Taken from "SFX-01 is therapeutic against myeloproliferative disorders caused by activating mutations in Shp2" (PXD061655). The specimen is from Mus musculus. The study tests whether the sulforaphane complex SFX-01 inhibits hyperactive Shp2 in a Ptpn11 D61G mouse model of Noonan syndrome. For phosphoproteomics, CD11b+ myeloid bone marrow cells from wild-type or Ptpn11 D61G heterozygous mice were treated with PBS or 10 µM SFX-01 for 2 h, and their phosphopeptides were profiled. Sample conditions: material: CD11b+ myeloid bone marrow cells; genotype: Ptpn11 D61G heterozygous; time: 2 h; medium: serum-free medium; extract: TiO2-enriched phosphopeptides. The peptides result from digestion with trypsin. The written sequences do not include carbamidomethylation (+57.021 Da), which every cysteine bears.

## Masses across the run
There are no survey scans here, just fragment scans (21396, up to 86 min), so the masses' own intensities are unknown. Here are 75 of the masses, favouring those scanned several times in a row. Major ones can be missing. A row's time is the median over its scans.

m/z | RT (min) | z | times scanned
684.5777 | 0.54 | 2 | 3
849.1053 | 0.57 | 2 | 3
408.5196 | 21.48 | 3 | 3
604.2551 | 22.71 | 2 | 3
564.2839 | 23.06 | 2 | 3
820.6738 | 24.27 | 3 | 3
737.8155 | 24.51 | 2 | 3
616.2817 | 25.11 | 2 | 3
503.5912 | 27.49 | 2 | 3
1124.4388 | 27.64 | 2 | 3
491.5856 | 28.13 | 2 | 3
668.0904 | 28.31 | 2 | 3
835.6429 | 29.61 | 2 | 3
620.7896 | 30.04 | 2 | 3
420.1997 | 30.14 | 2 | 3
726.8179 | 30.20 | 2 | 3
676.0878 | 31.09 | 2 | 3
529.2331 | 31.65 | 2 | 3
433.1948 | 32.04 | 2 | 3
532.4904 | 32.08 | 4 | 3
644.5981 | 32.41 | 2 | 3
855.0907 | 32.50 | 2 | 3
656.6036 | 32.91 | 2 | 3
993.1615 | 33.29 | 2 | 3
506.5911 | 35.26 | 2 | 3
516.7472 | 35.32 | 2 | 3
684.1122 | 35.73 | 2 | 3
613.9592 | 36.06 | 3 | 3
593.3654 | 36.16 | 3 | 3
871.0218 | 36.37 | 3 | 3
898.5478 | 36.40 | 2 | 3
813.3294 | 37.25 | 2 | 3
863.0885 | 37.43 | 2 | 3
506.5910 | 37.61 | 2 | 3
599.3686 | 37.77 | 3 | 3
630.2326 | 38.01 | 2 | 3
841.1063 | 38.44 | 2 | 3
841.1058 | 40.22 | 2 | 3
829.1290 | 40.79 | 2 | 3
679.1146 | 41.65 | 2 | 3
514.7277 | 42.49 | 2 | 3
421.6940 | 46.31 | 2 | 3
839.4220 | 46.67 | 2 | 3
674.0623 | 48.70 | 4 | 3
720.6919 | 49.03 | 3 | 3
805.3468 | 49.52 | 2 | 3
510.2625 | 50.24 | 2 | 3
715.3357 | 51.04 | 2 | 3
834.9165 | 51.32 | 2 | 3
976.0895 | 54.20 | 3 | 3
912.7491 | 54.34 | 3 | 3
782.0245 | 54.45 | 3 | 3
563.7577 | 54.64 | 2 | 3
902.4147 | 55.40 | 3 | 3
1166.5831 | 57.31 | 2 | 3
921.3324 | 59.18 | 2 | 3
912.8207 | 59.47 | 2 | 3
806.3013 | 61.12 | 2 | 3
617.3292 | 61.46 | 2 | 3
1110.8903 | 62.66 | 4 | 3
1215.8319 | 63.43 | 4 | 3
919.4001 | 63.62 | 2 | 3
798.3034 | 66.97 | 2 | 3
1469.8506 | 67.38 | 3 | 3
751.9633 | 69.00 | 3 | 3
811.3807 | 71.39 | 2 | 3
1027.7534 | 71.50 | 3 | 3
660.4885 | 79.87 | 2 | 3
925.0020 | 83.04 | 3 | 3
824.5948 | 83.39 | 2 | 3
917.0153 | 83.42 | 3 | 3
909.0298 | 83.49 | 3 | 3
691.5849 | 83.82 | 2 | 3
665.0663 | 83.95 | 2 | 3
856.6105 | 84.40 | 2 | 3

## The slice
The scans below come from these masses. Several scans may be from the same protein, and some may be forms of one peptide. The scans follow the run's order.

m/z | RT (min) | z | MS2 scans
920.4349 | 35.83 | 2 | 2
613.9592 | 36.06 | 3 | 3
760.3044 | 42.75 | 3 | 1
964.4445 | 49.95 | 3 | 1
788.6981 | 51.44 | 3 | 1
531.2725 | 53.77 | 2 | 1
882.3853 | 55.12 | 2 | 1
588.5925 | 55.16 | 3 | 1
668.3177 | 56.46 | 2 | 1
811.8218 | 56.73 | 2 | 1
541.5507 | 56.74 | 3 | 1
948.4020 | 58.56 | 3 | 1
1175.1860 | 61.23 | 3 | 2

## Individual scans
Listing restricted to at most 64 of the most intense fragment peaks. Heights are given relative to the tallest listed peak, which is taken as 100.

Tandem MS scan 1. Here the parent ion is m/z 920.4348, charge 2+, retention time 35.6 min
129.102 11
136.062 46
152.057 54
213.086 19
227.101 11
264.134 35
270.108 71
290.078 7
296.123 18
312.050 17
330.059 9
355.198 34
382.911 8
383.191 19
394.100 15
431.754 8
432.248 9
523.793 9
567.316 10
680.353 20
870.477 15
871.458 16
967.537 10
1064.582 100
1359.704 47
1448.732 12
Interpretation: DPGLPES[Phospho]PPPGQRPSTK
Probability: 99%
Fragment assignments:
- 129.10: y1-18
- 213.09: b2
- 227.10: PE internal
- 270.11: b3
- 355.20: a4
- 383.19: b4
- 394.10: PES[Phospho] internal
- 432.25: y4
- 523.79: y10-18^2+
- 680.35: y13-98^2+
- 870.48: y8
- 967.54: y9
- 1064.58: y10
- 1359.70: y13-98

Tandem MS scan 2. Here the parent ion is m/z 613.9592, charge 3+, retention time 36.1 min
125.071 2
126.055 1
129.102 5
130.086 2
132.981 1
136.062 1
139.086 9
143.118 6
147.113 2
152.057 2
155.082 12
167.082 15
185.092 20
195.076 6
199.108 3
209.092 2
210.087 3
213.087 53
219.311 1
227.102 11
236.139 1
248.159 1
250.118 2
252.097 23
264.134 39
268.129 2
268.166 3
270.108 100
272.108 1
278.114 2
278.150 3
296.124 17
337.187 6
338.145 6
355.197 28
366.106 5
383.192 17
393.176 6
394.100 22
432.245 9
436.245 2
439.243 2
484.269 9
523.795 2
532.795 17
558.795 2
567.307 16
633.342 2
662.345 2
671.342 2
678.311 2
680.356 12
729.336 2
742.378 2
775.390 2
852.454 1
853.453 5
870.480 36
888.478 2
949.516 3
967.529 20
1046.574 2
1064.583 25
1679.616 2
The same neutral mass as scan 1, at another charge and at about the same time. Recurring here: scan 1's b2, b3, b4, y4, y8, y9 and y10.
Interpretation: DPGLPES[Phospho]PPPGQRPSTK
Probability: 99%
Fragment assignments:
- 129.10: y1-18
- 130.09: y1-17
- 147.11: y1
- 155.08: PG internal
- 185.09: a2
- 195.08: b2-18
- 199.11: PE-28 internal
- 209.09: PE-18 internal
- 213.09: b2
- 227.10: PE internal
- 248.16: y2
- 252.10: b3-18
- 268.17: PGL internal
- 270.11: b3
- 355.20: a4
- 383.19: b4
- 394.10: PES[Phospho] internal
- 432.25: y4
- 439.24: PGQR internal
- 484.27: y9^2+
- 523.80: y10-18^2+
- 532.80: y10^2+
- 567.31: y11-98^2+
- 633.34: PPPGQR internal
- 678.31: b7-98
- 680.36: y13-98^2+
- 729.34: y13^2+
- 853.45: y8-17
- 870.48: y8
- 949.52: y9-18
- 967.53: y9
- 1046.57: y10-18
- 1064.58: y10

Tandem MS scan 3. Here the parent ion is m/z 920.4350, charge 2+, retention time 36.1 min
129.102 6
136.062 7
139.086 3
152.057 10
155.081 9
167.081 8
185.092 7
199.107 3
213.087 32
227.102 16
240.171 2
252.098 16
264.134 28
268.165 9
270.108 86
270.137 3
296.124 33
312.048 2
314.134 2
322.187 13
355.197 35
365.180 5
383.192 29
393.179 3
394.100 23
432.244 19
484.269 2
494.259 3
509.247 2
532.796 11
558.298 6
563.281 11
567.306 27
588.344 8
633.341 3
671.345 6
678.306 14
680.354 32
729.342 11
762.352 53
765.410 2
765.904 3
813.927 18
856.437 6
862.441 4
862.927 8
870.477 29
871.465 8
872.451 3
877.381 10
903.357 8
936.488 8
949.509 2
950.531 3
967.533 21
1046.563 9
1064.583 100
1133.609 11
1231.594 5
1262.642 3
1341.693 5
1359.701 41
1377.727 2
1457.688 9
Same neutral mass as scan 2, at another charge and at about the same time. Recurring here: scan 2's b4, y4, y8, y9, y9^2+, y10, y10^2+ and y13^2+.
Interpretation: DPGLPES[Phospho]PPPGQRPSTK
Probability: 99%
Fragment assignments:
- 129.10: y1-18
- 155.08: PG internal
- 185.09: a2
- 199.11: PE-28 internal
- 213.09: b2
- 227.10: PE internal
- 252.10: b3-18
- 268.17: PGL internal
- 270.11: b3
- 355.20: a4
- 365.18: b4-18
- 383.19: b4
- 394.10: PES[Phospho] internal
- 432.24: y4
- 484.27: y9^2+
- 494.26: PGLPE internal
- 532.80: y10^2+
- 567.31: y11-98^2+
- 588.34: y5
- 633.34: PPPGQR internal
- 678.31: b7-98
- 680.35: y13-98^2+
- 729.34: y13^2+
- 765.41: y15-98^2+
- 813.93: y16-98^2+
- 862.93: y16^2+
- 870.48: y8
- 967.53: y9
- 1046.56: y10-18
- 1064.58: y10
- 1133.61: y11-98
- 1262.64: y12-98
- 1359.70: y13-98
- 1457.69: y13

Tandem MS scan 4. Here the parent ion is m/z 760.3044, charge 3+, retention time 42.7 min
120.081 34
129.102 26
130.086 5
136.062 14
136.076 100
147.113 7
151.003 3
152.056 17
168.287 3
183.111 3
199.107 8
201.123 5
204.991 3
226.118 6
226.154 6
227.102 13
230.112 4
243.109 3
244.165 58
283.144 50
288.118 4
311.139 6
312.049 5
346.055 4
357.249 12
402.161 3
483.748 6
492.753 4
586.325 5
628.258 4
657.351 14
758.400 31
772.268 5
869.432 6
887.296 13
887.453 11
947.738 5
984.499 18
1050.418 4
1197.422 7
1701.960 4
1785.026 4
Interpretation: YFDNKDDDS[Phospho]DPETANDLPK
Probability: 99%
Fragment assignments:
- 120.08: immonium F
- 129.10: y1-18
- 130.09: y1-17
- 136.08: immonium Y
- 147.11: y1
- 199.11: PE-28 internal
- 226.15: y2-18
- 227.10: PE internal
- 244.17: y2
- 283.14: a2
- 311.14: b2
- 357.25: y3
- 402.16: TAND internal
- 483.75: y9-18^2+
- 492.75: y9^2+
- 586.33: y5
- 628.26: PETAND internal
- 657.35: y6
- 758.40: y7
- 869.43: y8-18
- 887.45: y8
- 984.50: y9
- 1197.42: b10-98

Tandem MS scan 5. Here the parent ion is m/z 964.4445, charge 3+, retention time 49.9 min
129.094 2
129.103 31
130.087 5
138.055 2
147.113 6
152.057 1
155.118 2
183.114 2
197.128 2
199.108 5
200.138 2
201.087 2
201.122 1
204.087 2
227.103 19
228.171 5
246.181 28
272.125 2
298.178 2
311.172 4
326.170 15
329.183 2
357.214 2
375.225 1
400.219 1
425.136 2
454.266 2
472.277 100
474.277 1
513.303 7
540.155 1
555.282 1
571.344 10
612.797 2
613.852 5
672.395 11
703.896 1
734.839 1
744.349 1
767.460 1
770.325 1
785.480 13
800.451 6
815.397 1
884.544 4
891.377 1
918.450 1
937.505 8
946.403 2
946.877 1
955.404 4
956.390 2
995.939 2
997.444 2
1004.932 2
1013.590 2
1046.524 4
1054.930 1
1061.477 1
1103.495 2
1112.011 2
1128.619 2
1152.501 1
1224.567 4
Interpretation: KAEALSSLHGDDQDS[Phospho]EDEVLTVPEVK
Probability: 99%
Fragment assignments:
- 129.10: y1-18
- 130.09: y1-17
- 147.11: y1
- 183.11: b2-17
- 197.13: VP internal
- 199.11: PE-28 internal
- 200.14: b2
- 201.09: AE internal
- 201.12: LS internal
- 227.10: PE internal
- 228.17: y2-18
- 246.18: y2
- 272.13: AEA internal
- 298.18: TVP internal
- 311.17: b3-18
- 326.17: VPE internal
- 329.18: b3
- 357.21: y3-18
- 375.23: y3
- 400.22: b4
- 454.27: y4-18
- 472.28: y4
- 513.30: b5
- 555.28: b11^2+
- 571.34: y5
- 612.80: b12^2+
- 672.40: y6
- 767.46: y7-18
- 785.48: y7
- 800.45: b8
- 884.54: y8
- 937.51: b9
- 955.40: b18-98^2+
- 997.44: y18-98^2+
- 1004.93: b19-98^2+
- 1013.59: y9
- 1061.48: b20-98^2+
- 1112.01: b21-98^2+
- 1128.62: y10

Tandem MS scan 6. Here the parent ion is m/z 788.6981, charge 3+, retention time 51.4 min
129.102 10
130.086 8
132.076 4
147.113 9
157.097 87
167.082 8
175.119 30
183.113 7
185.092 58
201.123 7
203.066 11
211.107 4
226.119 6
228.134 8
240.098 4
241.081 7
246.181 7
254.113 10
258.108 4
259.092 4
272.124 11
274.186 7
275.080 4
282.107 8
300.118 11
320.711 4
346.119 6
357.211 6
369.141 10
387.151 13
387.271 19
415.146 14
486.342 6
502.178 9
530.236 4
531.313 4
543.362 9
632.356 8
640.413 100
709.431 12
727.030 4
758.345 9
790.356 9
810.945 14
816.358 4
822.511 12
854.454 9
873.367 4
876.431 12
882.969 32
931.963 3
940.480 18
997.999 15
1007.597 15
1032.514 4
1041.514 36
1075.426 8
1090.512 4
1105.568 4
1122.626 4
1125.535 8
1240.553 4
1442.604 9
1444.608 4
Interpretation: SPSDDGSGGIRDDGQLS[Phospho]PGVLVR
Probability: 99%
Fragment assignments:
- 157.10: a2
- 167.08: b2-18
- 175.12: y1
- 185.09: b2
- 203.07: SD internal
- 228.13: GGI internal
- 254.11: b3-18
- 272.12: b3
- 274.19: y2
- 282.11: PSD-18 internal
- 300.12: PSD internal
- 320.71: y6^2+
- 369.14: b4-18
- 387.15: b4
- 387.27: y3
- 415.15: PSDD internal
- 486.34: y4
- 502.18: b5
- 543.36: y5
- 640.41: y6
- 709.43: y7-98
- 810.95: y16-98^2+
- 822.51: y8-98
- 854.45: y17-98^2+
- 873.37: b10
- 882.97: y18-98^2+
- 931.96: y18^2+
- 940.48: y19-98^2+
- 998.00: y20-98^2+
- 1007.60: y10-98
- 1041.51: y21-98^2+
- 1090.51: y21^2+
- 1105.57: y10
- 1122.63: y11-98
- 1444.61: b15

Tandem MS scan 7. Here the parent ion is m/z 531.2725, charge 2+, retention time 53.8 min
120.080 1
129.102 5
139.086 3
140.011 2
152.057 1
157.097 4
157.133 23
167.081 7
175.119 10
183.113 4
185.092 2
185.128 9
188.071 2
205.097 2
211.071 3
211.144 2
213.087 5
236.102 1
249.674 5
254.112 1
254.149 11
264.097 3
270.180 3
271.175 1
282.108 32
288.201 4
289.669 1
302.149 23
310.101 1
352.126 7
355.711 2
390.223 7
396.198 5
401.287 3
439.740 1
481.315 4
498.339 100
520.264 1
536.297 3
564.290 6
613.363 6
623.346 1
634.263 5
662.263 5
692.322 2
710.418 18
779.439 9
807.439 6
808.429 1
Interpretation: ALS[Phospho]PDPLLR
Probability: 99%
Fragment assignments:
- 157.13: a2
- 175.12: y1
- 185.09: PD-28 internal
- 185.13: b2
- 211.14: PL internal
- 213.09: PD internal
- 249.67: y4^2+
- 254.15: b3-98
- 271.18: y2-17
- 288.20: y2
- 352.13: b3
- 355.71: y6^2+
- 390.22: y7-98^2+
- 401.29: y3
- 481.32: y4-17
- 498.34: y4
- 613.36: y5
- 710.42: y6
- 779.44: y7-98

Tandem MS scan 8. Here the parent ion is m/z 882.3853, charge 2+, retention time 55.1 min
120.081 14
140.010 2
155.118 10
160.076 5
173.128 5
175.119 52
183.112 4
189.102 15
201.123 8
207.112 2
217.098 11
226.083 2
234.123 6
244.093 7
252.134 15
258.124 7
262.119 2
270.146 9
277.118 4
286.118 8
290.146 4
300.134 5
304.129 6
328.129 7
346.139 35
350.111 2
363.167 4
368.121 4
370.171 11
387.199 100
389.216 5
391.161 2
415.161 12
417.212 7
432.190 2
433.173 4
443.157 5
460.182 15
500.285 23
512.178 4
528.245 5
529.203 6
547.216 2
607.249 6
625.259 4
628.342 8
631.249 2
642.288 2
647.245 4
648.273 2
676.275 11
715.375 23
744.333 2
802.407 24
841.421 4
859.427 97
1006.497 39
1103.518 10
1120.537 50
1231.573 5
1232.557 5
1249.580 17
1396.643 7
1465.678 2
Interpretation: ISS[Phospho]FENFGSSQLPDR
Probability: 85%
Other possibilities: IS[Phospho]SFENFGSSQLPDR, 15%
Fragment assignments for the first candidate:
- 120.08: immonium F
- 173.13: a2
- 175.12: y1
- 183.11: b2-18
- 201.12: b2
- 226.08: EN-18 internal
- 234.12: NF-28 internal
- 244.09: EN internal
- 262.12: NF internal
- 270.15: b3-98
- 277.12: FE internal
- 290.15: y2
- 350.11: b3-18
- 368.12: b3
- 370.17: y3-17
- 387.20: y3
- 391.16: FEN internal
- 417.21: b4-98
- 500.29: y4
- 628.34: y5
- 715.38: y6
- 802.41: y7
- 841.42: y8-18
- 859.43: y8
- 1006.50: y9
- 1103.52: y10-17
- 1120.54: y10
- 1231.57: y11-18
- 1232.56: y11-17
- 1249.58: y11
- 1396.64: y12
- 1465.68: y13-98

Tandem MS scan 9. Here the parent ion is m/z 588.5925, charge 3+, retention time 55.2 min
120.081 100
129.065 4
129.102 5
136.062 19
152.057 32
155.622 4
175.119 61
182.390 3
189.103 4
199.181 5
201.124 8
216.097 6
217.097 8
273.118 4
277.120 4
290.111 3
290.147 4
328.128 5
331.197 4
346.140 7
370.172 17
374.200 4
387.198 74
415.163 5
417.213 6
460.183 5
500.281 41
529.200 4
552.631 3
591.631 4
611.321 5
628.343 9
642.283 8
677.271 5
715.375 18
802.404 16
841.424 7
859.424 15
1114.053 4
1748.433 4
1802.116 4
Same neutral mass as scan 8, at another charge and at about the same time. The peaks in common include that scan's y1, y2, y3, y4, y5, y6, y7 and y8.
Interpretation: ISS[Phospho]FENFGSSQLPDR
Probability: 95%
Fragment assignments:
- 120.08: immonium F
- 175.12: y1
- 201.12: b2
- 216.10: SQ internal
- 273.12: y2-17
- 277.12: FE internal
- 290.15: y2
- 370.17: y3-17
- 387.20: y3
- 417.21: b4-98
- 500.28: y4
- 611.32: y5-17
- 628.34: y5
- 715.38: y6
- 802.40: y7
- 841.42: y8-18
- 859.42: y8

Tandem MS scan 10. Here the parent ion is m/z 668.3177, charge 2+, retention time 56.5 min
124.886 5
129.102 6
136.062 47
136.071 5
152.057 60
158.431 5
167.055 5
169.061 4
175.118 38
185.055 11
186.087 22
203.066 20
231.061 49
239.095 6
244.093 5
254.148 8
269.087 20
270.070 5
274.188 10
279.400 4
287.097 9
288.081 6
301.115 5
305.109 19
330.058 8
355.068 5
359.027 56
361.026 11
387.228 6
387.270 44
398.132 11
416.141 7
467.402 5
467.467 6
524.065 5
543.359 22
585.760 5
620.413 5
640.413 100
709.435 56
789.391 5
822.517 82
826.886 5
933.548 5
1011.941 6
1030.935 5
Compared with scan 6, the neutral mass is about 1028.45 Da lighter. The peaks in common include that scan's y1, y2, y3, y5 and y6.
Interpretation: DDGQLS[Phospho]PGVLVR
Probability: 99%
Fragment assignments:
- 175.12: y1
- 186.09: GQ internal
- 203.07: a2
- 231.06: b2
- 254.15: PGV internal
- 270.07: b3-18
- 274.19: y2
- 288.08: b3
- 301.12: DGQ internal
- 387.27: y3
- 398.13: b4-18
- 416.14: b4
- 543.36: y5
- 640.41: y6
- 709.44: y7-98
- 822.52: y8-98

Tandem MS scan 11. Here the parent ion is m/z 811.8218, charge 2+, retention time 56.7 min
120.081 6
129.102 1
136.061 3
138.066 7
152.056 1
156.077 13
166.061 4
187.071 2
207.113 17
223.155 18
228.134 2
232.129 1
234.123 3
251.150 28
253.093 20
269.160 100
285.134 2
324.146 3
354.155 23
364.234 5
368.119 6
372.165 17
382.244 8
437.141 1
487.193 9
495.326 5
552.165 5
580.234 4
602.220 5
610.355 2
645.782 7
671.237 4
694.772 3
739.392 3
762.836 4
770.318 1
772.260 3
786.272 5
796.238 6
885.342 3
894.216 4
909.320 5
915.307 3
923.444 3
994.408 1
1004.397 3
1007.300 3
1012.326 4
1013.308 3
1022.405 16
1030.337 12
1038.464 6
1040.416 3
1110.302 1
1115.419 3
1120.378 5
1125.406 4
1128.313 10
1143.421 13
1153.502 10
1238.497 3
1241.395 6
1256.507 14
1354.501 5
Interpretation: SFHDDS[Phospho]DEDLLHI
Probability: 99%
Fragment assignments:
- 120.08: immonium F
- 207.11: a2
- 251.15: y2-18
- 253.09: HD internal
- 269.16: y2
- 285.13: FH internal
- 354.16: b3-18
- 364.23: y3-18
- 368.12: HDD internal
- 372.17: b3
- 382.24: y3
- 487.19: b4
- 495.33: y4
- 602.22: b5
- 610.36: y5
- 645.78: y11-98^2+
- 671.24: b6-98
- 694.77: y11^2+
- 739.39: y6
- 762.84: p-98^2+
- 786.27: b7-98
- 915.31: b8-98
- 923.44: y8-98
- 1030.34: b9-98
- 1038.46: y9-98
- 1110.30: b9-18
- 1128.31: b9
- 1143.42: b10-98
- 1153.50: y10-98
- 1241.40: b10
- 1256.51: b11-98

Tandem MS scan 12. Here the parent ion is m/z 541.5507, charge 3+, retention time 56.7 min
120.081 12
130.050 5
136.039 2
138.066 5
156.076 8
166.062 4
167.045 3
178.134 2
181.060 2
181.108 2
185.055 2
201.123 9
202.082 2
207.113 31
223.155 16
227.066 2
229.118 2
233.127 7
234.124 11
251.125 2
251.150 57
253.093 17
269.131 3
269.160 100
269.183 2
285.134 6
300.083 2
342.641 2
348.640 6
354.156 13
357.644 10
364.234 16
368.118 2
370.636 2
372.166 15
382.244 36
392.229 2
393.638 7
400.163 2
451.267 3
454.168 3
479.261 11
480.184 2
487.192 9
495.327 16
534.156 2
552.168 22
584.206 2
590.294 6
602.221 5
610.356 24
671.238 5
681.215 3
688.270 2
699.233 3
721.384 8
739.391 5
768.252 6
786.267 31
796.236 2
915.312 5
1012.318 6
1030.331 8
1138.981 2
The same neutral mass as scan 11, in a different charge state and at about the same time. Shared peaks include scan 11's b3, b4, b5, y2, y3, y4, y5 and y6.
Interpretation: SFHDDS[Phospho]DEDLLHI
Probability: 99%
Fragment assignments:
- 120.08: immonium F
- 201.12: DL-28 internal
- 207.11: a2
- 229.12: DL internal
- 251.15: y2-18
- 253.09: HD internal
- 269.16: y2
- 285.13: FH internal
- 354.16: b3-18
- 364.23: y3-18
- 368.12: HDD internal
- 372.17: b3
- 382.24: y3
- 393.64: b7-98^2+
- 400.16: FHD internal
- 479.26: DLLH internal
- 487.19: b4
- 495.33: y4
- 584.21: b5-18
- 602.22: b5
- 610.36: y5
- 671.24: b6-98
- 721.38: y6-18
- 739.39: y6
- 786.27: b7-98
- 915.31: b8-98
- 1030.33: b9-98

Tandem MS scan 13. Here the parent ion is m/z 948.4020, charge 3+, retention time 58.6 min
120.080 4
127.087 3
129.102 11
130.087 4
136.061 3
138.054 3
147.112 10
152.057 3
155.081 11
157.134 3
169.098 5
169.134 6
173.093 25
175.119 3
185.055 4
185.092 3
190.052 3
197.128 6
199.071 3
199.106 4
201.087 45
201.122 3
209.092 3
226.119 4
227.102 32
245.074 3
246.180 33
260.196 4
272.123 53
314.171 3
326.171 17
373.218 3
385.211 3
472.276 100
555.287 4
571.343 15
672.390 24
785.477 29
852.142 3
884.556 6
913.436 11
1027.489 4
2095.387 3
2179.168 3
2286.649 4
Interpretation: AEALSS[Phospho]LHGDDQDS[Phospho]EDEVLTVPEVK
Probability: 45%
Other possibilities: AEALS[Phospho]SLHGDDQDS[Phospho]EDEVLTVPEVK, 35%; AEALS[Phospho]S[Phospho]LHGDDQDSEDEVLTVPEVK, 10%
Fragment assignments for the first candidate:
- 129.10: y1-18
- 130.09: y1-17
- 147.11: y1
- 169.13: VP-28 internal
- 173.09: a2
- 197.13: VP internal
- 199.11: PE-28 internal
- 201.09: b2
- 201.12: LS internal
- 209.09: PE-18 internal
- 227.10: PE internal
- 245.07: ED internal
- 246.18: y2
- 272.12: b3
- 314.17: EAL internal
- 326.17: VPE internal
- 385.21: b4
- 472.28: y4
- 571.34: y5
- 672.39: y6
- 785.48: y7

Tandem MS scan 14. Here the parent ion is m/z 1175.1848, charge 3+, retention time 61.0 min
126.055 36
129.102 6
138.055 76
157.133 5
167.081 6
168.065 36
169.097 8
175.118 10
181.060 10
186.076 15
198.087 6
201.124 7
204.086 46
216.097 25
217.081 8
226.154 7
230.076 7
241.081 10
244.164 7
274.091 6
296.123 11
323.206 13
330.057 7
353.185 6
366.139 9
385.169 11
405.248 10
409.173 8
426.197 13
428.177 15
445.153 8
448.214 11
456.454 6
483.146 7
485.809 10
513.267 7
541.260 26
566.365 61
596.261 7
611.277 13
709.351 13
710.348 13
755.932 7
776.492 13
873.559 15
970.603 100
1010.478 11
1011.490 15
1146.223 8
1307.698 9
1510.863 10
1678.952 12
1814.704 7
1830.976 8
Interpretation: SQLS[Phospho]DS[Phospho]DDDYDDVDIPAPSENIPPPLPPKPK isolated at M+2
Probability: 45%
Other possibilities: SQLS[Phospho]DSDDDY[Phospho]DDVDIPAPSENIPPPLPPKPK isolated at M+2, 15%; S[Phospho]QLS[Phospho]DSDDDYDDVDIPAPSENIPPPLPPKPK isolated at M+2, 10%; SQLSDS[Phospho]DDDY[Phospho]DDVDIPAPSENIPPPLPPKPK isolated at M+2, 10%
Fragment assignments for the first candidate:
- 129.10: y1-18
- 198.09: b2-18
- 216.10: b2
- 226.15: y2-18
- 244.16: y2
- 323.21: PPK internal
- 385.17: APSE internal
- 405.25: IPPP internal
- 428.18: PSEN internal
- 445.15: DDVD internal
- 485.81: y9^2+
- 541.26: PSENI internal
- 566.37: y5
- 596.26: PAPSEN internal
- 755.93: y14^2+
- 776.49: y7
- 873.56: y8
- 970.60: y9
- 1510.86: y14
- 1678.95: y16

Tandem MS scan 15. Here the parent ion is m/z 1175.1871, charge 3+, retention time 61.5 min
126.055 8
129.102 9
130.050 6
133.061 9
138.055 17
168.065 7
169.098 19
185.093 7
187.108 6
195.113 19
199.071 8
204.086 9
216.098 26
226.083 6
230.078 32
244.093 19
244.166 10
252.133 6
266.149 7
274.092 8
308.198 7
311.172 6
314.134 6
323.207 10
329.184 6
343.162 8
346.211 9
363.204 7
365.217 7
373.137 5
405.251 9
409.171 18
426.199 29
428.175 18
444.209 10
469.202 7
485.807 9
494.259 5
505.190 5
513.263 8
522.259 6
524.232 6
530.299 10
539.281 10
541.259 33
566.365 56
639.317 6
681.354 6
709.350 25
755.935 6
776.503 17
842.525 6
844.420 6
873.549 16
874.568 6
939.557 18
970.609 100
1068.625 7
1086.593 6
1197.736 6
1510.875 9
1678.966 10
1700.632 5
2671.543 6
Interpretation: SQLS[Phospho]DS[Phospho]DDDYDDVDIPAPSENIPPPLPPKPK isolated at M+2
Probability: 50%
Other possibilities: SQLSDS[Phospho]DDDY[Phospho]DDVDIPAPSENIPPPLPPKPK isolated at M+2, 25%; SQLS[Phospho]DSDDDY[Phospho]DDVDIPAPSENIPPPLPPKPK isolated at M+2, 15%
Fragment assignments for the first candidate:
- 129.10: y1-18
- 199.07: b2-17
- 216.10: b2
- 244.17: y2
- 266.15: PAP internal
- 308.20: IPP internal
- 311.17: b3-18
- 314.13: PSE internal
- 323.21: PPK internal
- 329.18: b3
- 405.25: IPPP internal
- 428.18: PSEN internal
- 444.21: SENI internal
- 485.81: y9^2+
- 541.26: PSENI internal
- 566.37: y5
- 755.94: y14^2+
- 776.50: y7
- 873.55: y8
- 970.61: y9
- 1197.74: y11
- 1510.88: y14
- 1678.97: y16

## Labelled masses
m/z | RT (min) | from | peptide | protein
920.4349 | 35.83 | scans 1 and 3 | DPGLPES[Phospho]PPPGQRPSTK | Il16
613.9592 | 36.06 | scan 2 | DPGLPES[Phospho]PPPGQRPSTK | Il16
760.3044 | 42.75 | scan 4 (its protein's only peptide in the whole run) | YFDNKDDDS[Phospho]DPETANDLPK | Znf639 (rests on one peptide)
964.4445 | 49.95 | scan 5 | KAEALSSLHGDDQDS[Phospho]EDEVLTVPEVK | Igf2r
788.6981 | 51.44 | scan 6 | SPSDDGSGGIRDDGQLS[Phospho]PGVLVR | Map4k1
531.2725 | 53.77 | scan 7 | ALS[Phospho]PDPLLR | Il16
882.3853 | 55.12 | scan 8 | ISS[Phospho]FENFGSSQLPDR (site uncertain) | Il16
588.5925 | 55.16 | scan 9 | ISS[Phospho]FENFGSSQLPDR | Il16
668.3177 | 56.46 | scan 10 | DDGQLS[Phospho]PGVLVR | Map4k1
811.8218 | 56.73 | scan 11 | SFHDDS[Phospho]DEDLLHI | Igf2r
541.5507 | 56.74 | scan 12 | SFHDDS[Phospho]DEDLLHI | Igf2r
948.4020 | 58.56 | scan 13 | AEALSS[Phospho]LHGDDQDS[Phospho]EDEVLTVPEVK (site uncertain) | Igf2r
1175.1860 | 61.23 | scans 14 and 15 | SQLS[Phospho]DS[Phospho]DDDYDDVDIPAPSENIPPPLPPKPK isolated at M+2 (site uncertain) | Map4k1

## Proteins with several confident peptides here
- Scans 1, 2, 3, 7, 8 and 9: 3 peptides of Pro-interleukin-16 (Il16, O54824). These scans cover residues 837-851 and 911-936 of its 1322 residues.
- Scans 5, 11, 12 and 13: 3 peptides of Cation-independent mannose-6-phosphate receptor (Igf2r, Q07113). These scans cover residues 2387-2412 and 2471-2483 of its 2483 residues.
- Scans 6, 10 and 15: 3 peptides of Mitogen-activated protein kinase kinase kinase kinase 1 (Map4k1, P70218). These scans cover residues 370-400 and 403-425 of its 827 residues. Scan 14 may belong here too.